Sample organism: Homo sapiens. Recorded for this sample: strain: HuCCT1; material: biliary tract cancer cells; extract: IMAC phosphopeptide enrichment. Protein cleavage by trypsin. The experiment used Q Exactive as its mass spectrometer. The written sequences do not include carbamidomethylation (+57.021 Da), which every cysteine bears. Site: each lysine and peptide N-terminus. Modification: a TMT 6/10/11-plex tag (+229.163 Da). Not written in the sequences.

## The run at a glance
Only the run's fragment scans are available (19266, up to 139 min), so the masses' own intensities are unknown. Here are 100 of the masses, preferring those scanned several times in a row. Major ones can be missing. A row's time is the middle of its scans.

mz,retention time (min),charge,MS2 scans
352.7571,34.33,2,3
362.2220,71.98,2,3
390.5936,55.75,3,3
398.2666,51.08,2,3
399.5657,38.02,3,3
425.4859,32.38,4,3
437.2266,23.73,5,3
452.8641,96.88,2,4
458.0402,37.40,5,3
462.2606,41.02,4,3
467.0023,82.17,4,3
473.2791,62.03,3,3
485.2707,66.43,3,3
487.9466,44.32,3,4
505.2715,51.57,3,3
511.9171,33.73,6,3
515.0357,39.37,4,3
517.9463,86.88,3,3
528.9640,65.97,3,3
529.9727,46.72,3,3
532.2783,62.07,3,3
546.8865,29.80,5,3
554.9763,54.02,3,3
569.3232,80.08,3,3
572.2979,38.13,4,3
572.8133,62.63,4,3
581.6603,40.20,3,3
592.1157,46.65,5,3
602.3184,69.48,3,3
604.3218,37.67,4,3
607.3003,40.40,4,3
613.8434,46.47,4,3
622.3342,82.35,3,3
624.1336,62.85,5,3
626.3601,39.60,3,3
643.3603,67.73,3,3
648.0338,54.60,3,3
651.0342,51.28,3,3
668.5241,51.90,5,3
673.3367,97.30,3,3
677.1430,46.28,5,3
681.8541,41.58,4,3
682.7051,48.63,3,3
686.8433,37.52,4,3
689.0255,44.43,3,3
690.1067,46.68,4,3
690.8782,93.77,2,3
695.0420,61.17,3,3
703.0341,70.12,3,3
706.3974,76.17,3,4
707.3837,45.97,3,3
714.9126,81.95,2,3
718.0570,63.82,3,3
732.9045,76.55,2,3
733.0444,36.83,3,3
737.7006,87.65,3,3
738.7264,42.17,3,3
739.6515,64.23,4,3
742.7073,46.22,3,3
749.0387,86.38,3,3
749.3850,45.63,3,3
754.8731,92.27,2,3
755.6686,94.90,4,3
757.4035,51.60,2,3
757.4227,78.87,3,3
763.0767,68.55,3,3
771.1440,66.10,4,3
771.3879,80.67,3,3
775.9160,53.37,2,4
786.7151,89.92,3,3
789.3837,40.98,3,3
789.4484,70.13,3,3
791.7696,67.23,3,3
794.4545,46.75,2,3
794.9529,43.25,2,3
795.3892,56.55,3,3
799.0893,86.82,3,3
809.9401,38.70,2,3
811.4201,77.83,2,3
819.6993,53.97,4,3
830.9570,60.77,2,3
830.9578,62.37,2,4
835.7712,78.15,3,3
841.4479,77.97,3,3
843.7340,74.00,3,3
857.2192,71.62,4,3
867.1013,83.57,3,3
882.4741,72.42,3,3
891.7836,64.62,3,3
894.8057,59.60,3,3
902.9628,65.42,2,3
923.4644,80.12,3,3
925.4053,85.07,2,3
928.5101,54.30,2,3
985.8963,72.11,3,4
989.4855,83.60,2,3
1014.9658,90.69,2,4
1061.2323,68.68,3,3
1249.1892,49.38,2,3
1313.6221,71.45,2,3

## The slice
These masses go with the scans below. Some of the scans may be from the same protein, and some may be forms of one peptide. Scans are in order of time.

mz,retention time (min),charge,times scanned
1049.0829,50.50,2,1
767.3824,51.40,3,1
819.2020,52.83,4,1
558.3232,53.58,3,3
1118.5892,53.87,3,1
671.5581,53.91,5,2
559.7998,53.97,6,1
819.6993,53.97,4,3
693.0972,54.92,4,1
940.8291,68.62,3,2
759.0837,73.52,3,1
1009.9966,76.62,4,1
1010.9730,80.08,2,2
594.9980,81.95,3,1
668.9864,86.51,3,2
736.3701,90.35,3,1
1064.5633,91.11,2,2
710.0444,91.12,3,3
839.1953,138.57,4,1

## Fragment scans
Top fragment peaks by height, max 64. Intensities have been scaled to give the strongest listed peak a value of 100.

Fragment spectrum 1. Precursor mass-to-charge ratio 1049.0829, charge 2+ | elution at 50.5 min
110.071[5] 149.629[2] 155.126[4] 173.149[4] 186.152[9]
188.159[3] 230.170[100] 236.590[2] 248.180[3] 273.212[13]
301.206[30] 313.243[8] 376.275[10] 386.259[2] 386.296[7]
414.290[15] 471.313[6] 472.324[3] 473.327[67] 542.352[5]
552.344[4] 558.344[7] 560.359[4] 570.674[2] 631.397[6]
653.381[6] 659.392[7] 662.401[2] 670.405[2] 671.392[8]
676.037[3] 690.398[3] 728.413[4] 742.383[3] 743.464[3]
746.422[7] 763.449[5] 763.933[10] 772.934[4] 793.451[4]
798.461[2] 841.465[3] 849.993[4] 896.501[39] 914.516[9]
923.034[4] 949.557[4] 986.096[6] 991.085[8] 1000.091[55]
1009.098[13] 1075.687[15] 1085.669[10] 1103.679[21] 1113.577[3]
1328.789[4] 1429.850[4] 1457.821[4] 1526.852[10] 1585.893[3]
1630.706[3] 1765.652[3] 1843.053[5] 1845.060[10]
Ions assigned: y1+ 376.28, y2+ 473.33, b1+ 301.21, b2+ 414.29, b3+ 471.31, b4+ 558.34, b5+ 659.39, b6+ 746.42, b7+ 1103.68, b7++ 552.34, b9+ 1328.79, b10+ 1457.82, y3-H3PO4+ 542.35, y4-H3PO4+ 671.39, y6-H3PO4+ 896.50, y11-H3PO4+ 1585.89, y11-H3PO4++ 793.45, y12-H3PO4++ 849.99, b6-H2O+ 728.41, b7-H2O+ 1085.67, b11-H3PO4+ 1526.85, b11-H3PO4++ 763.93, a1+ 273.21, a2+ 386.30, a5+ 631.40, a7+ 1075.69, precursor-H3PO4++ 1000.09, internal-SKPQ 670.41, intact tag 230.17
Peptide call: AIGSTSKPQES(+79.97)PK
Reliability: 99%

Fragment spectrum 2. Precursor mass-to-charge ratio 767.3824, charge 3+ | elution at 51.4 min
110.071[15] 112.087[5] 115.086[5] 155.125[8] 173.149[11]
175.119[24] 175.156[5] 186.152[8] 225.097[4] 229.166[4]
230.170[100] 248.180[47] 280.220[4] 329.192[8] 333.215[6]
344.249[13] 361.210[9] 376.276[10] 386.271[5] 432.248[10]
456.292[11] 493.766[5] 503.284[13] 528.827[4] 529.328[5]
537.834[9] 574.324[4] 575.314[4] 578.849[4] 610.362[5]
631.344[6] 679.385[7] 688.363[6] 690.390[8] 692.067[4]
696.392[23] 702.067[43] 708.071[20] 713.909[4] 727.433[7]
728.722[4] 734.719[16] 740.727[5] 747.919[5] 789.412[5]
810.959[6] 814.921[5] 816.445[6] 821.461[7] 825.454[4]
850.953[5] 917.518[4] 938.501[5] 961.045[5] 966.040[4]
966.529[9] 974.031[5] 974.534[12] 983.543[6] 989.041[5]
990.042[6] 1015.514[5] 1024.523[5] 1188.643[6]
Ions assigned: y1+ 175.12, y3+ 329.19, y6+ 917.52, y9+ 1188.64, b1+ 361.21, b2+ 432.25, b3+ 503.28, b4+ 574.32, b5+ 631.34, b6+ 688.36, b7+ 789.41, y15-H3PO4++ 814.92, a1+ 333.22, precursor-H3PO4+++ 734.72, immonium R-NH3 112.09, intact tag 230.17
Peptide call: MAAAGGTVS(+79.97)GPSSACKPGR
Reliability: 65%
Alternative assignments: MAAAGGTVSGPSS(+79.97)ACKPGR (20%); MAAAGGTVSGPS(+79.97)SACKPGR (10%)
Localization is not certain.

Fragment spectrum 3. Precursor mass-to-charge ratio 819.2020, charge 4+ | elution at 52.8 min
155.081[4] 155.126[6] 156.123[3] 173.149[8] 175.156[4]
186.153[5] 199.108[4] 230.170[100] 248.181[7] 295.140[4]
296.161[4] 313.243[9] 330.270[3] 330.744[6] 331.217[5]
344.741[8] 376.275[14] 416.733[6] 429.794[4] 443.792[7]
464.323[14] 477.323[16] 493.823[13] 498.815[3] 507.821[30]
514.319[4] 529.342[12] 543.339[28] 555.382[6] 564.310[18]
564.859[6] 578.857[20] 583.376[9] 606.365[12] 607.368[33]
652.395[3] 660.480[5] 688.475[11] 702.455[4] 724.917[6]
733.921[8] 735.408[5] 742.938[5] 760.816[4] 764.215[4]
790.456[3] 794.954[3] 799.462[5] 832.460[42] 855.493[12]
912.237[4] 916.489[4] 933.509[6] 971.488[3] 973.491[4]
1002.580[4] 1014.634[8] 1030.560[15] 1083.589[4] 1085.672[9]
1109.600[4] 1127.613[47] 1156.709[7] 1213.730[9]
Ions assigned: y1+ 376.28, y2+ 477.32, y3+ 606.37, y4+ 735.41, y5+ 832.46, y5++ 416.73, y6+ 933.51, y7+ 1030.56, y8+ 1127.61, y8++ 564.31, y9++ 742.94, y11++ 855.49, b1+ 331.22, b2+ 688.48, b2++ 344.74, b4++ 443.79, b5+ 1014.63, b5++ 507.82, b6+ 1085.67, b6++ 543.34, b7+ 1156.71, b7++ 578.86, b8+ 1213.73, b8++ 607.37, y6-NH3+ 916.49, y8-H2O+ 1109.60, b5-H2O++ 498.82, b11-H3PO4++ 733.92, a2+ 660.48, internal-GP 155.08, internal-PT 199.11, internal-PPT 296.16, internal-PQK 583.38, intact tag 230.17
Peptide call: TKPTQAAGPSS(+79.97)PQKPPTPEETK
Reliability: 85%
Alternative assignments: TKPTQAAGPS(+79.97)SPQKPPTPEETK (15%)
Localization is not certain.

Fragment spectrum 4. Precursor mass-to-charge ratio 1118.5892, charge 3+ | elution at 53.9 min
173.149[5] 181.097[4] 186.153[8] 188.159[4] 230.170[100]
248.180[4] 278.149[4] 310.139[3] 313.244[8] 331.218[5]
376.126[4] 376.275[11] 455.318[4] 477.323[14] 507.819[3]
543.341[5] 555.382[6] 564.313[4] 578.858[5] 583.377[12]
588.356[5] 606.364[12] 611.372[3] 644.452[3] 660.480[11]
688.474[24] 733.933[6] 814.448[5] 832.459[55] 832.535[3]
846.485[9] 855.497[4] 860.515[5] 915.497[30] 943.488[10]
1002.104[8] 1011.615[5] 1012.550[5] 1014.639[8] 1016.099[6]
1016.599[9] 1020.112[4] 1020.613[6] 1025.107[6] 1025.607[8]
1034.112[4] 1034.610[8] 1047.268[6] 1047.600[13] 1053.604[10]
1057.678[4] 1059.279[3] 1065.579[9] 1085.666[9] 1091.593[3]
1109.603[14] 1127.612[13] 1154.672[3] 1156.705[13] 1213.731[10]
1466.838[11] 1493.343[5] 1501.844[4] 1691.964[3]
Relative to scan 3, the neutral mass is about 79.97 Da heavier. Shared peaks include that scan's b6++, b7+, b7++, b8+, y1+, y2+, y3+ and y5+.
Ions assigned: y1+ 376.28, y2+ 477.32, y3+ 606.36, y5+ 832.46, b1+ 331.22, b2+ 688.47, b5+ 1014.64, b5++ 507.82, b6+ 1085.67, b6++ 543.34, b7+ 1156.71, b7++ 578.86, b8+ 1213.73, y3-H2O+ 588.36, y5-H2O+ 814.45, y6-H3PO4+ 915.50, y7-H3PO4+ 1012.55, y8-H3PO4+ 1109.60, b11-H3PO4+ 1466.84, b14-H3PO4++ 1025.11, b14-NH3++ 1065.58, a2+ 660.48, a6+ 1057.68, internal-PPT(+79.97) 376.13, internal-KP 455.32, internal-PQK 583.38, intact tag 230.17, b14-H3PO4++ M+1 1025.61
Peptide call: TKPTQAAGPSS(+79.97)PQKPPT(+79.97)PEETK
Reliability: 85%
Alternative assignments: TKPTQAAGPS(+79.97)SPQKPPT(+79.97)PEETK (15%)
Localization is not certain.

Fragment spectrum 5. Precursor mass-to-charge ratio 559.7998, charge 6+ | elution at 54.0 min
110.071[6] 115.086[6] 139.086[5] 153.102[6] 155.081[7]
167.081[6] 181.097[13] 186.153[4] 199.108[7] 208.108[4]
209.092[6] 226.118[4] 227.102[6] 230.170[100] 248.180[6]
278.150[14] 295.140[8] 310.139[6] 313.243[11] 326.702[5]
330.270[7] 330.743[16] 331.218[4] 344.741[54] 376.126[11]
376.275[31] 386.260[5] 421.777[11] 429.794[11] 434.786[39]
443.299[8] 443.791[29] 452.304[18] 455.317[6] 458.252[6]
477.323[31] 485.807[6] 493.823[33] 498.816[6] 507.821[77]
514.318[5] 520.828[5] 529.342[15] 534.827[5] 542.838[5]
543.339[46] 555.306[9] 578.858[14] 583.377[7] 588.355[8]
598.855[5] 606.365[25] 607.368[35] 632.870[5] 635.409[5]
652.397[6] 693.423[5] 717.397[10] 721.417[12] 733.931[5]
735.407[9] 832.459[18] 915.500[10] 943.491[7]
The same neutral mass as scan 4, at another charge and at about the same time. Shared peaks include that scan's b1+, b5++, b6++, b7++, y1+, y2+, y3+ and y5+.
Ions assigned: y1+ 376.28, y2+ 477.32, y3+ 606.37, y4+ 735.41, y5+ 832.46, b1+ 331.22, b2++ 344.74, b4++ 443.79, b5++ 507.82, b6++ 543.34, b7++ 578.86, b8++ 607.37, y3-H2O+ 588.36, y4-H2O+ 717.40, y6-H3PO4+ 915.50, y6-H3PO4++ 458.25, y8-H3PO4++ 555.31, b4-H2O++ 434.79, b5-H2O++ 498.82, b6-NH3++ 534.83, b8-NH3++ 598.86, internal-GP 155.08, internal-PT-H2O 181.10, internal-PT 199.11, internal-PE-H2O 209.09, internal-PQ 226.12, internal-PE 227.10, internal-PPT(+79.97) 376.13, internal-KP 455.32, internal-PQK 583.38, intact tag 230.17
Peptide call: TKPTQAAGPSS(+79.97)PQKPPT(+79.97)PEETK
Reliability: 80%
Alternative assignments: TKPTQAAGPS(+79.97)SPQKPPT(+79.97)PEETK (15%)
Localization is not certain.

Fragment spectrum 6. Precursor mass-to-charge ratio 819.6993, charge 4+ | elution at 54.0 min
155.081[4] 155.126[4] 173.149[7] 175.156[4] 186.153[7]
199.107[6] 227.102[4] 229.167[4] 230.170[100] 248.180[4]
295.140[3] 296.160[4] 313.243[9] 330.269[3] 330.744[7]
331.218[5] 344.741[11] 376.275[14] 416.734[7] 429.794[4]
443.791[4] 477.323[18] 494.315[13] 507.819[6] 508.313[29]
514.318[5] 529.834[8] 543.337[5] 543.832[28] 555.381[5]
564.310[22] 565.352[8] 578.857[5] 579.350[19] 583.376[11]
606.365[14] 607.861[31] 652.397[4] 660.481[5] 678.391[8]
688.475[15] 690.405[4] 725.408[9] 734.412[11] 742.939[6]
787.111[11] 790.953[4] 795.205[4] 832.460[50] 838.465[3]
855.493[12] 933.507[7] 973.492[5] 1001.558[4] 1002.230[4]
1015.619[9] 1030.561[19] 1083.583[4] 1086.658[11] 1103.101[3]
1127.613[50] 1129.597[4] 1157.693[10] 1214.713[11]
Ions assigned: y1+ 376.28, y2+ 477.32, y3+ 606.37, y5+ 832.46, y5++ 416.73, y6+ 933.51, y7+ 1030.56, y8+ 1127.61, y8++ 564.31, y9++ 742.94, y11++ 855.49, b1+ 331.22, b2+ 688.48, b2++ 344.74, b4++ 443.79, b5+ 1015.62, b5++ 508.31, b6+ 1086.66, b6++ 543.83, b7+ 1157.69, b7++ 579.35, b8+ 1214.71, b8++ 607.86, b11-H3PO4++ 734.41, a2+ 660.48, internal-GP 155.08, internal-PT 199.11, internal-PE 227.10, internal-PPT 296.16, internal-PQK 583.38, intact tag 230.17
Peptide call: TKPTQ(+0.98)AAGPS(+79.97)SPQKPPTPEETK with an M+1 precursor
Reliability: 90%

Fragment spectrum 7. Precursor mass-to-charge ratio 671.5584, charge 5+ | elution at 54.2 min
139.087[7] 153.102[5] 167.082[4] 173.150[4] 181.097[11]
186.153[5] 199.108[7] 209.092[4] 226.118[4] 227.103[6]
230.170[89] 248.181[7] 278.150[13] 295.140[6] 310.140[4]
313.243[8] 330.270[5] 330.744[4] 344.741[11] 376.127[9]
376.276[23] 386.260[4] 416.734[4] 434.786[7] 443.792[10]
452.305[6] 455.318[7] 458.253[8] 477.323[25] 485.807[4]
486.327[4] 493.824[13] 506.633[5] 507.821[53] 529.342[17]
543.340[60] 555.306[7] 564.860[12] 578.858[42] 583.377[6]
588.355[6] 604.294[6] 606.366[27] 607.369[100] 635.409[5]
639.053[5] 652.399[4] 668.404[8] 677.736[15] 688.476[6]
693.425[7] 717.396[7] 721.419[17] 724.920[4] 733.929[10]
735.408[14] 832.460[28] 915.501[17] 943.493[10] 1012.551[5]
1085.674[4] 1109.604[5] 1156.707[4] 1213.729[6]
Same neutral mass as scan 4, at another charge and at about the same time. Shared peaks include that scan's b6++, b7+, b7++, b8+, y1+, y2+, y3+ and y5+.
Ions assigned: y1+ 376.28, y2+ 477.32, y3+ 606.37, y4+ 735.41, y5+ 832.46, y5++ 416.73, y8++ 604.29, b2+ 688.48, b2++ 344.74, b4++ 443.79, b5++ 507.82, b6+ 1085.67, b6++ 543.34, b7+ 1156.71, b7++ 578.86, b8+ 1213.73, b8++ 607.37, y3-H2O+ 588.36, y4-H2O+ 717.40, y6-H3PO4+ 915.50, y6-H3PO4++ 458.25, y7-H3PO4+ 1012.55, y8-H3PO4+ 1109.60, y8-H3PO4++ 555.31, b4-H2O++ 434.79, internal-PT-H2O 181.10, internal-PT 199.11, internal-PE-H2O 209.09, internal-PQ 226.12, internal-PE 227.10, internal-PPT(+79.97) 376.13, internal-KP 455.32, internal-QK 486.33, internal-PQK 583.38, intact tag 230.17
Peptide call: TKPTQAAGPSS(+79.97)PQKPPT(+79.97)PEETK
Reliability: 80%
Alternative assignments: TKPTQAAGPS(+79.97)SPQKPPT(+79.97)PEETK (20%)
Localization is not certain.

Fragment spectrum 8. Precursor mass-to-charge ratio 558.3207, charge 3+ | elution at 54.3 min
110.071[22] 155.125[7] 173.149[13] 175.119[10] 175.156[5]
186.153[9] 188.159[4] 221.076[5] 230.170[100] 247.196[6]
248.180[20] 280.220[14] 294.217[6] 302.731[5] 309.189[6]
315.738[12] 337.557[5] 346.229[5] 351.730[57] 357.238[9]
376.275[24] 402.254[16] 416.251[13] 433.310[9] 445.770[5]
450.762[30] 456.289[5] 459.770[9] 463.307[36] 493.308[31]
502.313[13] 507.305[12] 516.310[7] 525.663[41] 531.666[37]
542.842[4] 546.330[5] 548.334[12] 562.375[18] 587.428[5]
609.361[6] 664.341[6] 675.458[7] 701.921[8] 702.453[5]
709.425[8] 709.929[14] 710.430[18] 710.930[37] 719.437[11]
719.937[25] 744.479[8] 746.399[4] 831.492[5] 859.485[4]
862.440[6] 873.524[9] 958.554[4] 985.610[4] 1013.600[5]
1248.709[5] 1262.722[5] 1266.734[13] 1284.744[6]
Ions assigned: y1+ 376.28, y2+ 463.31, y3+ 562.38, y4+ 675.46, b1+ 587.43, b1++ 294.22, b2+ 702.45, b2++ 351.73, b3+ 831.49, b3++ 416.25, y5-H3PO4+ 744.48, y6-H3PO4+ 873.52, b4-H3PO4++ 450.76, b5-H3PO4+ 1013.60, b5-H3PO4++ 507.31, precursor-H3PO4+++ 525.66, intact tag 230.17
Peptide call: KDES(+79.97)LVSK
Reliability: 99%

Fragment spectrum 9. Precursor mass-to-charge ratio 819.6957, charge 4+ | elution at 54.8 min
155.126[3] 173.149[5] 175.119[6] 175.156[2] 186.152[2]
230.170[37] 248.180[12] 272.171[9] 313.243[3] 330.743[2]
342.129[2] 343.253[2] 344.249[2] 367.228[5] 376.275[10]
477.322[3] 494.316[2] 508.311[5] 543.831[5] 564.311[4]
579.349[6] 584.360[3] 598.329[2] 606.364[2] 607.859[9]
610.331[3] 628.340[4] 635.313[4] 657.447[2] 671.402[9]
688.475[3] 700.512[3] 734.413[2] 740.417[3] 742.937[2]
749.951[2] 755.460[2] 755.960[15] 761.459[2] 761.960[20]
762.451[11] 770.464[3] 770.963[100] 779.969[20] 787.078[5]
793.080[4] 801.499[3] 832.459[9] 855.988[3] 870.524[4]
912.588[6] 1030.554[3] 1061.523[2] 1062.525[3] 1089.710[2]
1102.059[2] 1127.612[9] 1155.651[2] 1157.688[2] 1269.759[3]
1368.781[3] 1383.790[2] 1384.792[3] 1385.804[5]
Ions assigned: y1+ 376.28, y2+ 477.32, y3+ 606.36, y5+ 832.46, y7+ 1030.55, y8+ 1127.61, y8++ 564.31, y9++ 742.94, b2+ 688.48, intact tag 230.17
Peptide call: TKPTQAAGPSS(+79.97)PQKPPTPEETK with an M+2 precursor
Reliability: 55%
Alternative assignments: TKPTQAAGPS(+79.97)SPQKPPTPEETK with an M+2 precursor (10%); TKPT(+79.97)Q(+0.98)AAGPSSPQKPPTPEETK with an M+1 precursor (10%); TKPT(+79.97)QAAGPSSPQ(+0.98)KPPTPEETK with an M+1 precursor (5%); something unlisted (20%)

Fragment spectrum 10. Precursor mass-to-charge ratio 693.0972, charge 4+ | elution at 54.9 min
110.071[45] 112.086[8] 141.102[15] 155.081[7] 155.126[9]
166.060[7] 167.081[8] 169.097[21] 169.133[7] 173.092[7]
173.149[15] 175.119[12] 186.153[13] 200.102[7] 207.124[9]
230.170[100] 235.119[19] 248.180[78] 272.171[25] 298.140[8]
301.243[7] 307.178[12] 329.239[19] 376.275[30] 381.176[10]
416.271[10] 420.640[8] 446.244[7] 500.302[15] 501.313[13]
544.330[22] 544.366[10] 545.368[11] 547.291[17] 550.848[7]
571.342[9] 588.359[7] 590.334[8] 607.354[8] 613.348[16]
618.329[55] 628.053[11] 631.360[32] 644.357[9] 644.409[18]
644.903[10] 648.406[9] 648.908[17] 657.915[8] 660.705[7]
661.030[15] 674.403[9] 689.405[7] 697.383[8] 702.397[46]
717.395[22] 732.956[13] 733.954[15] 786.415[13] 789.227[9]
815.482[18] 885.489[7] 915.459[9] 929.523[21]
Ions assigned: y1+ 175.12, y2+ 272.17, y4++ 298.14, b1+ 329.24, b2+ 416.27, b3+ 544.33, b4+ 631.36, b5+ 702.40, b6+ 815.48, b7+ 929.52, y6-H3PO4++ 501.31, y8-H3PO4++ 607.35, b4-H2O+ 613.35, a1+ 301.24, a5+ 674.40, immonium H 110.07, immonium R-NH3 112.09, intact tag 230.17
Peptide call: VSQSALNPHQS(+79.97)PDFKRS(+79.97)PR
Reliability: 99%

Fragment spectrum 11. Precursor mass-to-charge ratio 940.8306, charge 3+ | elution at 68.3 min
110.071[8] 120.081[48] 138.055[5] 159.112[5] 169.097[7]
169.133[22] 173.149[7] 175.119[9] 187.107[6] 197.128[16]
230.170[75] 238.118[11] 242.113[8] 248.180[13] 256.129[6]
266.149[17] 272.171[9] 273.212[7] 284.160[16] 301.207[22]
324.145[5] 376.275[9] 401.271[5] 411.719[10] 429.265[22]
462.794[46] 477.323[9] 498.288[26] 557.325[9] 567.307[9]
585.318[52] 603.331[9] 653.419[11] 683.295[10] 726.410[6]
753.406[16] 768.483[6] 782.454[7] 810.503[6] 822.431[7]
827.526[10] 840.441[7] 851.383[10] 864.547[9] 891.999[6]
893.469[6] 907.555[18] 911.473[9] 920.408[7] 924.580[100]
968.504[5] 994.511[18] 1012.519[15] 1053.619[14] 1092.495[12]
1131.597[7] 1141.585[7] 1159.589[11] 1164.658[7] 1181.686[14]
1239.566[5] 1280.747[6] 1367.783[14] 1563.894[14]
Ions assigned: y1+ 175.12, y2+ 272.17, y5+ 827.53, y6+ 924.58, y6++ 462.79, y7+ 1053.62, y8+ 1181.69, y9+ 1280.75, y10+ 1367.78, y12+ 1563.89, y12++ 782.45, b1+ 301.21, b2+ 429.27, b4+ 683.30, b6+ 851.38, y5-NH3+ 810.50, y6-NH3+ 907.56, y8-NH3+ 1164.66, b3-H3PO4+ 498.29, b4-H3PO4+ 585.32, b6-H3PO4+ 753.41, b7-H3PO4+ 840.44, b7-H2O+ 920.41, b8-H3PO4+ 911.47, b9-H3PO4+ 1012.52, b9-H2O+ 1092.50, b10-H3PO4+ 1159.59, b10-H2O+ 1239.57, a1+ 273.21, a2+ 401.27, internal-VS-CO 159.11, internal-PA 169.10, internal-PV-CO 169.13, internal-VS 187.11, internal-PV 197.13, internal-SPA-H2O 238.12, internal-SPA 256.13, internal-PVS-H2O 266.15, internal-PVS 284.16, internal-PPTK 653.42, immonium F 120.08, intact tag 230.17
Peptide call: AQS(+79.97)SPASATFPVSVQEPPTKPR
Reliability: 50%
Alternative assignments: AQSS(+79.97)PASATFPVSVQEPPTKPR (45%)
Localization is not certain.

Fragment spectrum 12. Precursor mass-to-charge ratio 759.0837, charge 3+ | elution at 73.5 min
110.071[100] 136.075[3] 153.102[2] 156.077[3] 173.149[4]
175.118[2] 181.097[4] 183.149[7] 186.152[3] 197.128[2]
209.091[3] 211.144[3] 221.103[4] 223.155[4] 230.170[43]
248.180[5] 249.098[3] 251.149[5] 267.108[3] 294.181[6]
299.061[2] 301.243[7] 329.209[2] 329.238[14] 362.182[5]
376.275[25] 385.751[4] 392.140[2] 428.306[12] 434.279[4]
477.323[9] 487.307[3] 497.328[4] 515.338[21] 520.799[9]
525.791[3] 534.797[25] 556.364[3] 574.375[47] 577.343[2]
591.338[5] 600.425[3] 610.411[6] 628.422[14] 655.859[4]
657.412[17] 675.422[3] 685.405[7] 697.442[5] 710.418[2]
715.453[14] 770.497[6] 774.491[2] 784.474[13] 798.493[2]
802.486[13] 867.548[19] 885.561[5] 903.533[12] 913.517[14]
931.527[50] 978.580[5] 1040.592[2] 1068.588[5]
Ions assigned: y1+ 376.28, y2+ 477.32, y3+ 574.38, b1+ 329.24, b2+ 428.31, b3+ 515.34, b4+ 628.42, b5+ 715.45, b6+ 802.49, b7+ 931.53, b8+ 1068.59, b8++ 534.80, b9++ 591.34, b10++ 655.86, y3-H2O+ 556.36, y4-H3PO4+ 657.41, y4-H3PO4++ 329.21, y5-H3PO4+ 770.50, y5-H3PO4++ 385.75, y6-H3PO4+ 867.55, y6-H3PO4++ 434.28, b3-H2O+ 497.33, b4-H2O+ 610.41, b5-H2O+ 697.44, b6-H2O+ 784.47, b7-H2O+ 913.52, b8-H2O++ 525.79, a1+ 301.24, a4+ 600.43, a6+ 774.49, a7+ 903.53, a8+ 1040.59, internal-PI-CO 183.15, internal-PI 211.14, internal-HL-CO 223.16, internal-EH-H2O 249.10, internal-HL 251.15, internal-EH 267.11, immonium H 110.07, intact tag 230.17
Peptide call: VVSISSEHLEPIT(+79.97)PTK
Reliability: 99%

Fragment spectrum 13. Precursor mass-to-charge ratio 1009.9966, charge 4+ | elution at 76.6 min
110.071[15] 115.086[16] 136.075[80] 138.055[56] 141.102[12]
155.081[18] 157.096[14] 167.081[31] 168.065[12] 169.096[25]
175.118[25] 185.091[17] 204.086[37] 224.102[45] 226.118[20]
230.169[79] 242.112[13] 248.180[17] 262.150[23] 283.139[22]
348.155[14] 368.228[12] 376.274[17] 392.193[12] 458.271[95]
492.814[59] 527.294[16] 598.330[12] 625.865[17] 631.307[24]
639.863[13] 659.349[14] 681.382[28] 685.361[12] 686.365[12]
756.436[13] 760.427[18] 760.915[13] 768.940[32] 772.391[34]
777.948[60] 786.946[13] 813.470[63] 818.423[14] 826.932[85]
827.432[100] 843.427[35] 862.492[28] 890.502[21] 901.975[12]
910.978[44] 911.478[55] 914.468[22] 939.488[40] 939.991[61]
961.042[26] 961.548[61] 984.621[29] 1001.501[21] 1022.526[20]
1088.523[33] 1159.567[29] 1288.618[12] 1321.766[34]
Ions assigned: y1+ 175.12, y2+ 262.15, y4+ 458.27, b7++ 639.86, b11++ 826.93, b13++ 910.98, b14++ 939.49, y5-H3PO4+ 527.29, y6-H3PO4+ 598.33, y7-H3PO4+ 685.36, y8-H3PO4+ 772.39, y9-H3PO4+ 843.43, y10-H3PO4+ 914.47, y11-H3PO4+ 1001.50, y12-H3PO4+ 1088.52, y13-H3PO4+ 1159.57, b5-H3PO4+ 984.62, b5-H3PO4++ 492.81, b8-H2O++ 681.38, b11-H3PO4++ 777.95, b11-NH3++ 818.42, b13-H2O++ 901.98, b14-H3PO4++ 890.50, b16-H2O++ 1022.53, internal-PA-CO 141.10, internal-GP 155.08, internal-PS-CO 157.10, internal-PS-H2O 167.08, internal-PA 169.10, internal-PS 185.09, internal-GPS-H2O 224.10, internal-PAG 226.12, internal-GPS 242.11, internal-PSY 348.16, immonium Y 136.08, intact tag 230.17, b11++ M+1 827.43, b13++ M+1 911.48, b14++ M+1 939.99
Peptide call: INKTS(+79.97)PVTASDPAGPSYAAATLQASSAASSAS(+79.97)PVSR
Reliability: 75%
Alternative assignments: INKT(+79.97)SPVTASDPAGPSYAAATLQASSAASSAS(+79.97)PVSR (15%)
Localization is not certain.

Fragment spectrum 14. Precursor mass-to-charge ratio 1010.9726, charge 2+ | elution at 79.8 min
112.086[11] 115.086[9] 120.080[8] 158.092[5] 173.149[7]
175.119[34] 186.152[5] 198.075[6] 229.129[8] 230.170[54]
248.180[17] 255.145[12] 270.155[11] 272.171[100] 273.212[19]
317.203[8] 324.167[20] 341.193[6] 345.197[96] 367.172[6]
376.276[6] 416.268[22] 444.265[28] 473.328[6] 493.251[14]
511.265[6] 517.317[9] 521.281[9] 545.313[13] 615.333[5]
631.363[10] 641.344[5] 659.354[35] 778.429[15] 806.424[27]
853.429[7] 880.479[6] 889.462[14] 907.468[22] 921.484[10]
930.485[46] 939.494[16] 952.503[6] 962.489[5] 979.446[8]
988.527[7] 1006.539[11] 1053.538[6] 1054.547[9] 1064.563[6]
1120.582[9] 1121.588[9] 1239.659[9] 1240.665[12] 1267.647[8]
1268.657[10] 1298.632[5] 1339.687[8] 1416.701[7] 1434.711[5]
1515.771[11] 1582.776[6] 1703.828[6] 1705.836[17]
Ions assigned: y1+ 175.12, y2+ 272.17, b1+ 345.20, b2+ 444.27, b3+ 545.31, b4+ 659.35, b5+ 806.42, b6+ 907.47, b7+ 1006.54, b9+ 1120.58, b10+ 1267.65, b13+ 1582.78, y1-NH3+ 158.09, y2-NH3+ 255.15, y3-H3PO4+ 341.19, b4-H2O+ 641.34, b6-H2O+ 889.46, b7-H2O+ 988.53, a1+ 317.20, a2+ 416.27, a3+ 517.32, a4+ 631.36, a5+ 778.43, a10+ 1239.66, immonium R-NH3 112.09, immonium F 120.08, intact tag 230.17, b9+ M+1 1121.59, a10+ M+1 1240.67, b10+ M+1 1268.66
Peptide call: DVTNFTVGGFAPM(+15.99)S(+79.97)PR
Reliability: 99%

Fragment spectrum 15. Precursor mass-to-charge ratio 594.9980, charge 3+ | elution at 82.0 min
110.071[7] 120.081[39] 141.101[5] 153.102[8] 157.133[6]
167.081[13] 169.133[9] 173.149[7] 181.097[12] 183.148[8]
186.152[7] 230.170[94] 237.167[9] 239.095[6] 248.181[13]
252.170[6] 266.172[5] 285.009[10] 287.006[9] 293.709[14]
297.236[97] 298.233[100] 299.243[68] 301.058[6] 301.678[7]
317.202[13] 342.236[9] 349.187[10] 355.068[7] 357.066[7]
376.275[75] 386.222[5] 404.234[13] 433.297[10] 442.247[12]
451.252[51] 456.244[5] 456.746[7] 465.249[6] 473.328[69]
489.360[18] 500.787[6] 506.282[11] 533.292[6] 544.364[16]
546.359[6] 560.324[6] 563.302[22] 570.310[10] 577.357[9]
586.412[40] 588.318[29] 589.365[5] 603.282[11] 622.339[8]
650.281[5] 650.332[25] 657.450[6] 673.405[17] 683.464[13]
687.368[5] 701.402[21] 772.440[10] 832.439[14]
Ions assigned: y1+ 376.28, y2+ 489.36, y3+ 586.41, y3++ 293.71, y4+ 683.46, y4++ 342.24, y6++ 506.28, b1+ 317.20, b2+ 404.23, b4+ 588.32, b5+ 701.40, b6+ 772.44, b2-H2O+ 386.22, b4-H2O+ 570.31, a4+ 560.32, a5+ 673.41, immonium F 120.08, intact tag 230.17
Peptide call: SSPSLAFT(+79.97)PPIK
Reliability: 99%

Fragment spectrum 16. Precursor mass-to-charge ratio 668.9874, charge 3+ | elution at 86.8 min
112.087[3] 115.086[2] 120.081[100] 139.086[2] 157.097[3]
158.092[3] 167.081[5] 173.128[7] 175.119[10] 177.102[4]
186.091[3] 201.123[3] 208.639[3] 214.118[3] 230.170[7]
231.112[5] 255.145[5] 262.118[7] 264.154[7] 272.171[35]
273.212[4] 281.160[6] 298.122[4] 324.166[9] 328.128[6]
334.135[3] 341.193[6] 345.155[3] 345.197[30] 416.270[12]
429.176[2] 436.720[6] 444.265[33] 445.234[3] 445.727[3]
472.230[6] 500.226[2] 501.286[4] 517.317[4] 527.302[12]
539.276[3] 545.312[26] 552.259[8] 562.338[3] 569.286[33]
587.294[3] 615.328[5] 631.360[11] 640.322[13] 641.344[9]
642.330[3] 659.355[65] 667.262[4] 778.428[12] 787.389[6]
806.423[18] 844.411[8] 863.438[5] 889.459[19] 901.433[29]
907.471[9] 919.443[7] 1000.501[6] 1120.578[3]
Compared with scan 14, the neutral mass is about 15.99 Da lighter. Shared peaks include that scan's b2+, b3+, b4+, b5+, b6+, b9+, y1+ and y2+.
Ions assigned: y1+ 175.12, y2+ 272.17, y5+ 667.26, y5++ 334.14, b1+ 345.20, b2+ 444.27, b3+ 545.31, b4+ 659.36, b5+ 806.42, b6+ 907.47, b9+ 1120.58, y1-NH3+ 158.09, y2-NH3+ 255.15, y3-H3PO4+ 341.19, y4-H3PO4+ 472.23, y5-H3PO4+ 569.29, y6-H3PO4+ 640.32, y7-H3PO4+ 787.39, y8-H3PO4+ 844.41, y9-H3PO4+ 901.43, y10-H3PO4+ 1000.50, b3-H2O+ 527.30, b4-H2O+ 641.34, b4-NH3+ 642.33, b6-H2O+ 889.46, a2+ 416.27, a3+ 517.32, a4+ 631.36, a5+ 778.43, internal-VG 157.10, internal-VT-CO 173.13, internal-VT 201.12, internal-VGG 214.12, internal-NF 262.12, immonium R-NH3 112.09, immonium F 120.08, intact tag 230.17
Peptide call: DVTNFTVGGFAPMS(+79.97)PR
Reliability: 99%

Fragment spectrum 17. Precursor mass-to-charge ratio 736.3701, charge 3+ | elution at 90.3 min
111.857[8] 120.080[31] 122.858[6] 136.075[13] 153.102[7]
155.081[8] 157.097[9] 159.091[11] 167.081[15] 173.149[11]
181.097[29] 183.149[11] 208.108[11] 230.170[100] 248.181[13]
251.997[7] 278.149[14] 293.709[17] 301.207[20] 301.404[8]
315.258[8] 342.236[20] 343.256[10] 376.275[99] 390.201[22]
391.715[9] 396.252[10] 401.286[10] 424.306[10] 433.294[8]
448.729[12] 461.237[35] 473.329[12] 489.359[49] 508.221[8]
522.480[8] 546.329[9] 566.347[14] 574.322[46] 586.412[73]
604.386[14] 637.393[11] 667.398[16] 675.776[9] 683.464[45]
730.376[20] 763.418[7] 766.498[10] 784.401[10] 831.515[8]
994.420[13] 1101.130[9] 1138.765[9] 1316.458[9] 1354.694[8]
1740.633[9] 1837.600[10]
Against scan 15, this peptide measures about 424.12 Da heavier. Recurring here: that scan's y1+, y2+, y3+, y3++, y4+ and y4++.
Ions assigned: y1+ 376.28, y2+ 489.36, y3+ 586.41, y3++ 293.71, y4+ 683.46, y4++ 342.24, b1+ 390.20, b2+ 461.24, b3+ 574.32, y5-H3PO4+ 766.50, b7-H2O+ 994.42, a3+ 546.33, immonium F 120.08, intact tag 230.17
Peptide call: CALSS(+79.97)PSLAFT(+79.97)PPIK
Reliability: 55%
Alternative assignments: CALSS(+79.97)PS(+79.97)LAFTPPIK (30%); CALS(+79.97)SPSLAFT(+79.97)PPIK (5%)
Localization is not certain.

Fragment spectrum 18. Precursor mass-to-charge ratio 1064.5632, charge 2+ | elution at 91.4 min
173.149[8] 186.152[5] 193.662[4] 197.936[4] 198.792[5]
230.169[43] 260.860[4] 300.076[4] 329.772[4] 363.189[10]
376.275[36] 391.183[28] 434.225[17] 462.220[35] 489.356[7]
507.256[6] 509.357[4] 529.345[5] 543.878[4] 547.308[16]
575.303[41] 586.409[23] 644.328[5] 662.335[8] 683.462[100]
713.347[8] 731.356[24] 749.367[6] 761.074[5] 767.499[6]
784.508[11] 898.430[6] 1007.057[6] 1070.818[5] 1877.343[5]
Ions assigned: y1+ 376.28, y2+ 489.36, y3+ 586.41, y4+ 683.46, y5+ 784.51, intact tag 230.17
Peptide call: CALSSPS(+79.97)LAFTPPIK with an M+1 precursor
Reliability: 40%
Alternative assignments: CALSS(+79.97)PSLAFTPPIK with an M+1 precursor (35%); CALS(+79.97)SPSLAFTPPIK with an M+1 precursor (10%); something unlisted (15%)
Localization is not certain.

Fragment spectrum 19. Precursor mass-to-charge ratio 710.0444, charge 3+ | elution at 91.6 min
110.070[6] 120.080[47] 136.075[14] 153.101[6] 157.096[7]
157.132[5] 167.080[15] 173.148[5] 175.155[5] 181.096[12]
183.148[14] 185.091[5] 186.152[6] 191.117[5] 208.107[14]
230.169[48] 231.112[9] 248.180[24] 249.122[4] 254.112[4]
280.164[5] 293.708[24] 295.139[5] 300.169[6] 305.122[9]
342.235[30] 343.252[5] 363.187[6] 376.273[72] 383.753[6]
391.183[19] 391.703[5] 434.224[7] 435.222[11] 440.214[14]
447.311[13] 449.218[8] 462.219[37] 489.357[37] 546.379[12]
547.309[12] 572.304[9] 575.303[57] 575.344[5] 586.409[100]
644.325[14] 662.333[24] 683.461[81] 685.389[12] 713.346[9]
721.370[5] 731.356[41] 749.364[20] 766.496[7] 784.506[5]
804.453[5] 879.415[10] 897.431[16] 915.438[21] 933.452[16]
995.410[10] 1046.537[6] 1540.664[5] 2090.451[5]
Ions assigned: y1+ 376.27, y2+ 489.36, y3+ 586.41, y3++ 293.71, y4+ 683.46, y4++ 342.24, y5+ 784.51, y5-H2O+ 766.50, y5-H2O++ 383.75, immonium F 120.08, intact tag 230.17
Peptide call: CALSS(+79.97)PSLAFTPPIK with an M+1 precursor
Reliability: 35%
Alternative assignments: CALSSPSLAFT(+79.97)PPIK with an M+1 precursor (25%); CALSSPS(+79.97)LAFTPPIK with an M+1 precursor (15%); something unlisted (25%)
Localization is not certain.

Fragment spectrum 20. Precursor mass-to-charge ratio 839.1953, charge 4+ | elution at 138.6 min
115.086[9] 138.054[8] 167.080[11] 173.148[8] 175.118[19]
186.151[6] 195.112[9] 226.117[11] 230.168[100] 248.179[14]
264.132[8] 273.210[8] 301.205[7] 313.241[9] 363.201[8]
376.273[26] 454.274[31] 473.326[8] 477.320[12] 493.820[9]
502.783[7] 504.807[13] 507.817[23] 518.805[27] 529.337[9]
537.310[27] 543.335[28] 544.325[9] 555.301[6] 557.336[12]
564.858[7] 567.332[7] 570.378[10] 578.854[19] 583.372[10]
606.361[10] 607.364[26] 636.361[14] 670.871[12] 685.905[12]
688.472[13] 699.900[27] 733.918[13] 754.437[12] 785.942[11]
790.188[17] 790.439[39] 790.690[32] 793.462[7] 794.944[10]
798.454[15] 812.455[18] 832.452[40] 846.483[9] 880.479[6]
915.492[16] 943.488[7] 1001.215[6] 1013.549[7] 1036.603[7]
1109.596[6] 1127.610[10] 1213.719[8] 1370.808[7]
Same neutral mass as scan 4, in a different charge state, but 85 min later. Shared peaks include that scan's b5++, b6++, b7++, b8+, y1+, y2+, y3+ and y5+.
Ions assigned: y1+ 376.27, y2+ 477.32, y3+ 606.36, y5+ 832.45, b2+ 688.47, b5++ 507.82, b6++ 543.34, b7++ 578.85, b8+ 1213.72, b8++ 607.36, y6-H3PO4+ 915.49, y8-H3PO4+ 1109.60, y8-H3PO4++ 555.30, b11-H3PO4++ 733.92, internal-AGP 226.12, internal-PQK 583.37, intact tag 230.17
Peptide call: TKPTQAAGPSS(+79.97)PQKPPT(+79.97)PEETK
Reliability: 85%
Alternative assignments: TKPTQAAGPS(+79.97)SPQKPPT(+79.97)PEETK (15%)
Localization is not certain.

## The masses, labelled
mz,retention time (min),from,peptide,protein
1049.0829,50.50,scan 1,AIGSTSKPQES(+79.97)PK,XRCC1
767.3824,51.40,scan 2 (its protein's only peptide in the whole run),MAAAGGTVS(+79.97)GPSSACKPGR (site uncertain),HECTD1 (rests on one peptide)
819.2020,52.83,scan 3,TKPTQAAGPSS(+79.97)PQKPPTPEETK (site uncertain),XRCC1
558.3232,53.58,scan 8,KDES(+79.97)LVSK,NUP35
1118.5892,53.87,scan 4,TKPTQAAGPSS(+79.97)PQKPPT(+79.97)PEETK (site uncertain),XRCC1
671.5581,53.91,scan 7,TKPTQAAGPSS(+79.97)PQKPPT(+79.97)PEETK (site uncertain),XRCC1
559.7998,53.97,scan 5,TKPTQAAGPSS(+79.97)PQKPPT(+79.97)PEETK (site uncertain),XRCC1
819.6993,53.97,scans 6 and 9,TKPTQ(+0.98)AAGPS(+79.97)SPQKPPTPEETK with an M+1 precursor,XRCC1
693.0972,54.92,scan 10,VSQSALNPHQS(+79.97)PDFKRS(+79.97)PR,MAP3K20
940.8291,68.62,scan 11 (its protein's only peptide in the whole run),AQS(+79.97)SPASATFPVSVQEPPTKPR (site uncertain),HDAC4 (rests on one peptide)
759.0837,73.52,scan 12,VVSISSEHLEPIT(+79.97)PTK,SUPT5H
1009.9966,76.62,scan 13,INKTS(+79.97)PVTASDPAGPSYAAATLQASSAASSAS(+79.97)PVSR (site uncertain),XRCC1
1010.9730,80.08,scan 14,DVTNFTVGGFAPM(+15.99)S(+79.97)PR,SUPT5H
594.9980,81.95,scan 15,SSPSLAFT(+79.97)PPIK,NUP35
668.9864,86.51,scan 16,DVTNFTVGGFAPMS(+79.97)PR,SUPT5H
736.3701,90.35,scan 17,CALSS(+79.97)PSLAFT(+79.97)PPIK (site uncertain),NUP35
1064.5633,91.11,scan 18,CALSSPS(+79.97)LAFTPPIK with an M+1 precursor (site uncertain),NUP35
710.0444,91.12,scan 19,CALSS(+79.97)PSLAFTPPIK with an M+1 precursor (only a guess),"NUP35, if the peptide is right"
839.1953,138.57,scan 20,TKPTQAAGPSS(+79.97)PQKPPT(+79.97)PEETK (site uncertain),XRCC1

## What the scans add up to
- Scans 1, 3, 4, 5, 6, 7, 9, 13 and 20: 3 peptides of DNA repair protein XRCC1 (XRCC1, P18887). These scans cover residues 195-243 and 437-458 of its 633 residues.
- Scans 8, 15, 17 and 18: 3 peptides of Nucleoporin NUP35 (NUP35, Q8NFH5). These scans cover residues 255-269 and 311-318 of its 326 residues. Scan 19 may belong here too.
- Scans 12, 14 and 16: 2 peptides of Transcription elongation factor SPT5 (SUPT5H, O00267). These scans cover residues 653-668 and 1022-1037 of its 1087 residues.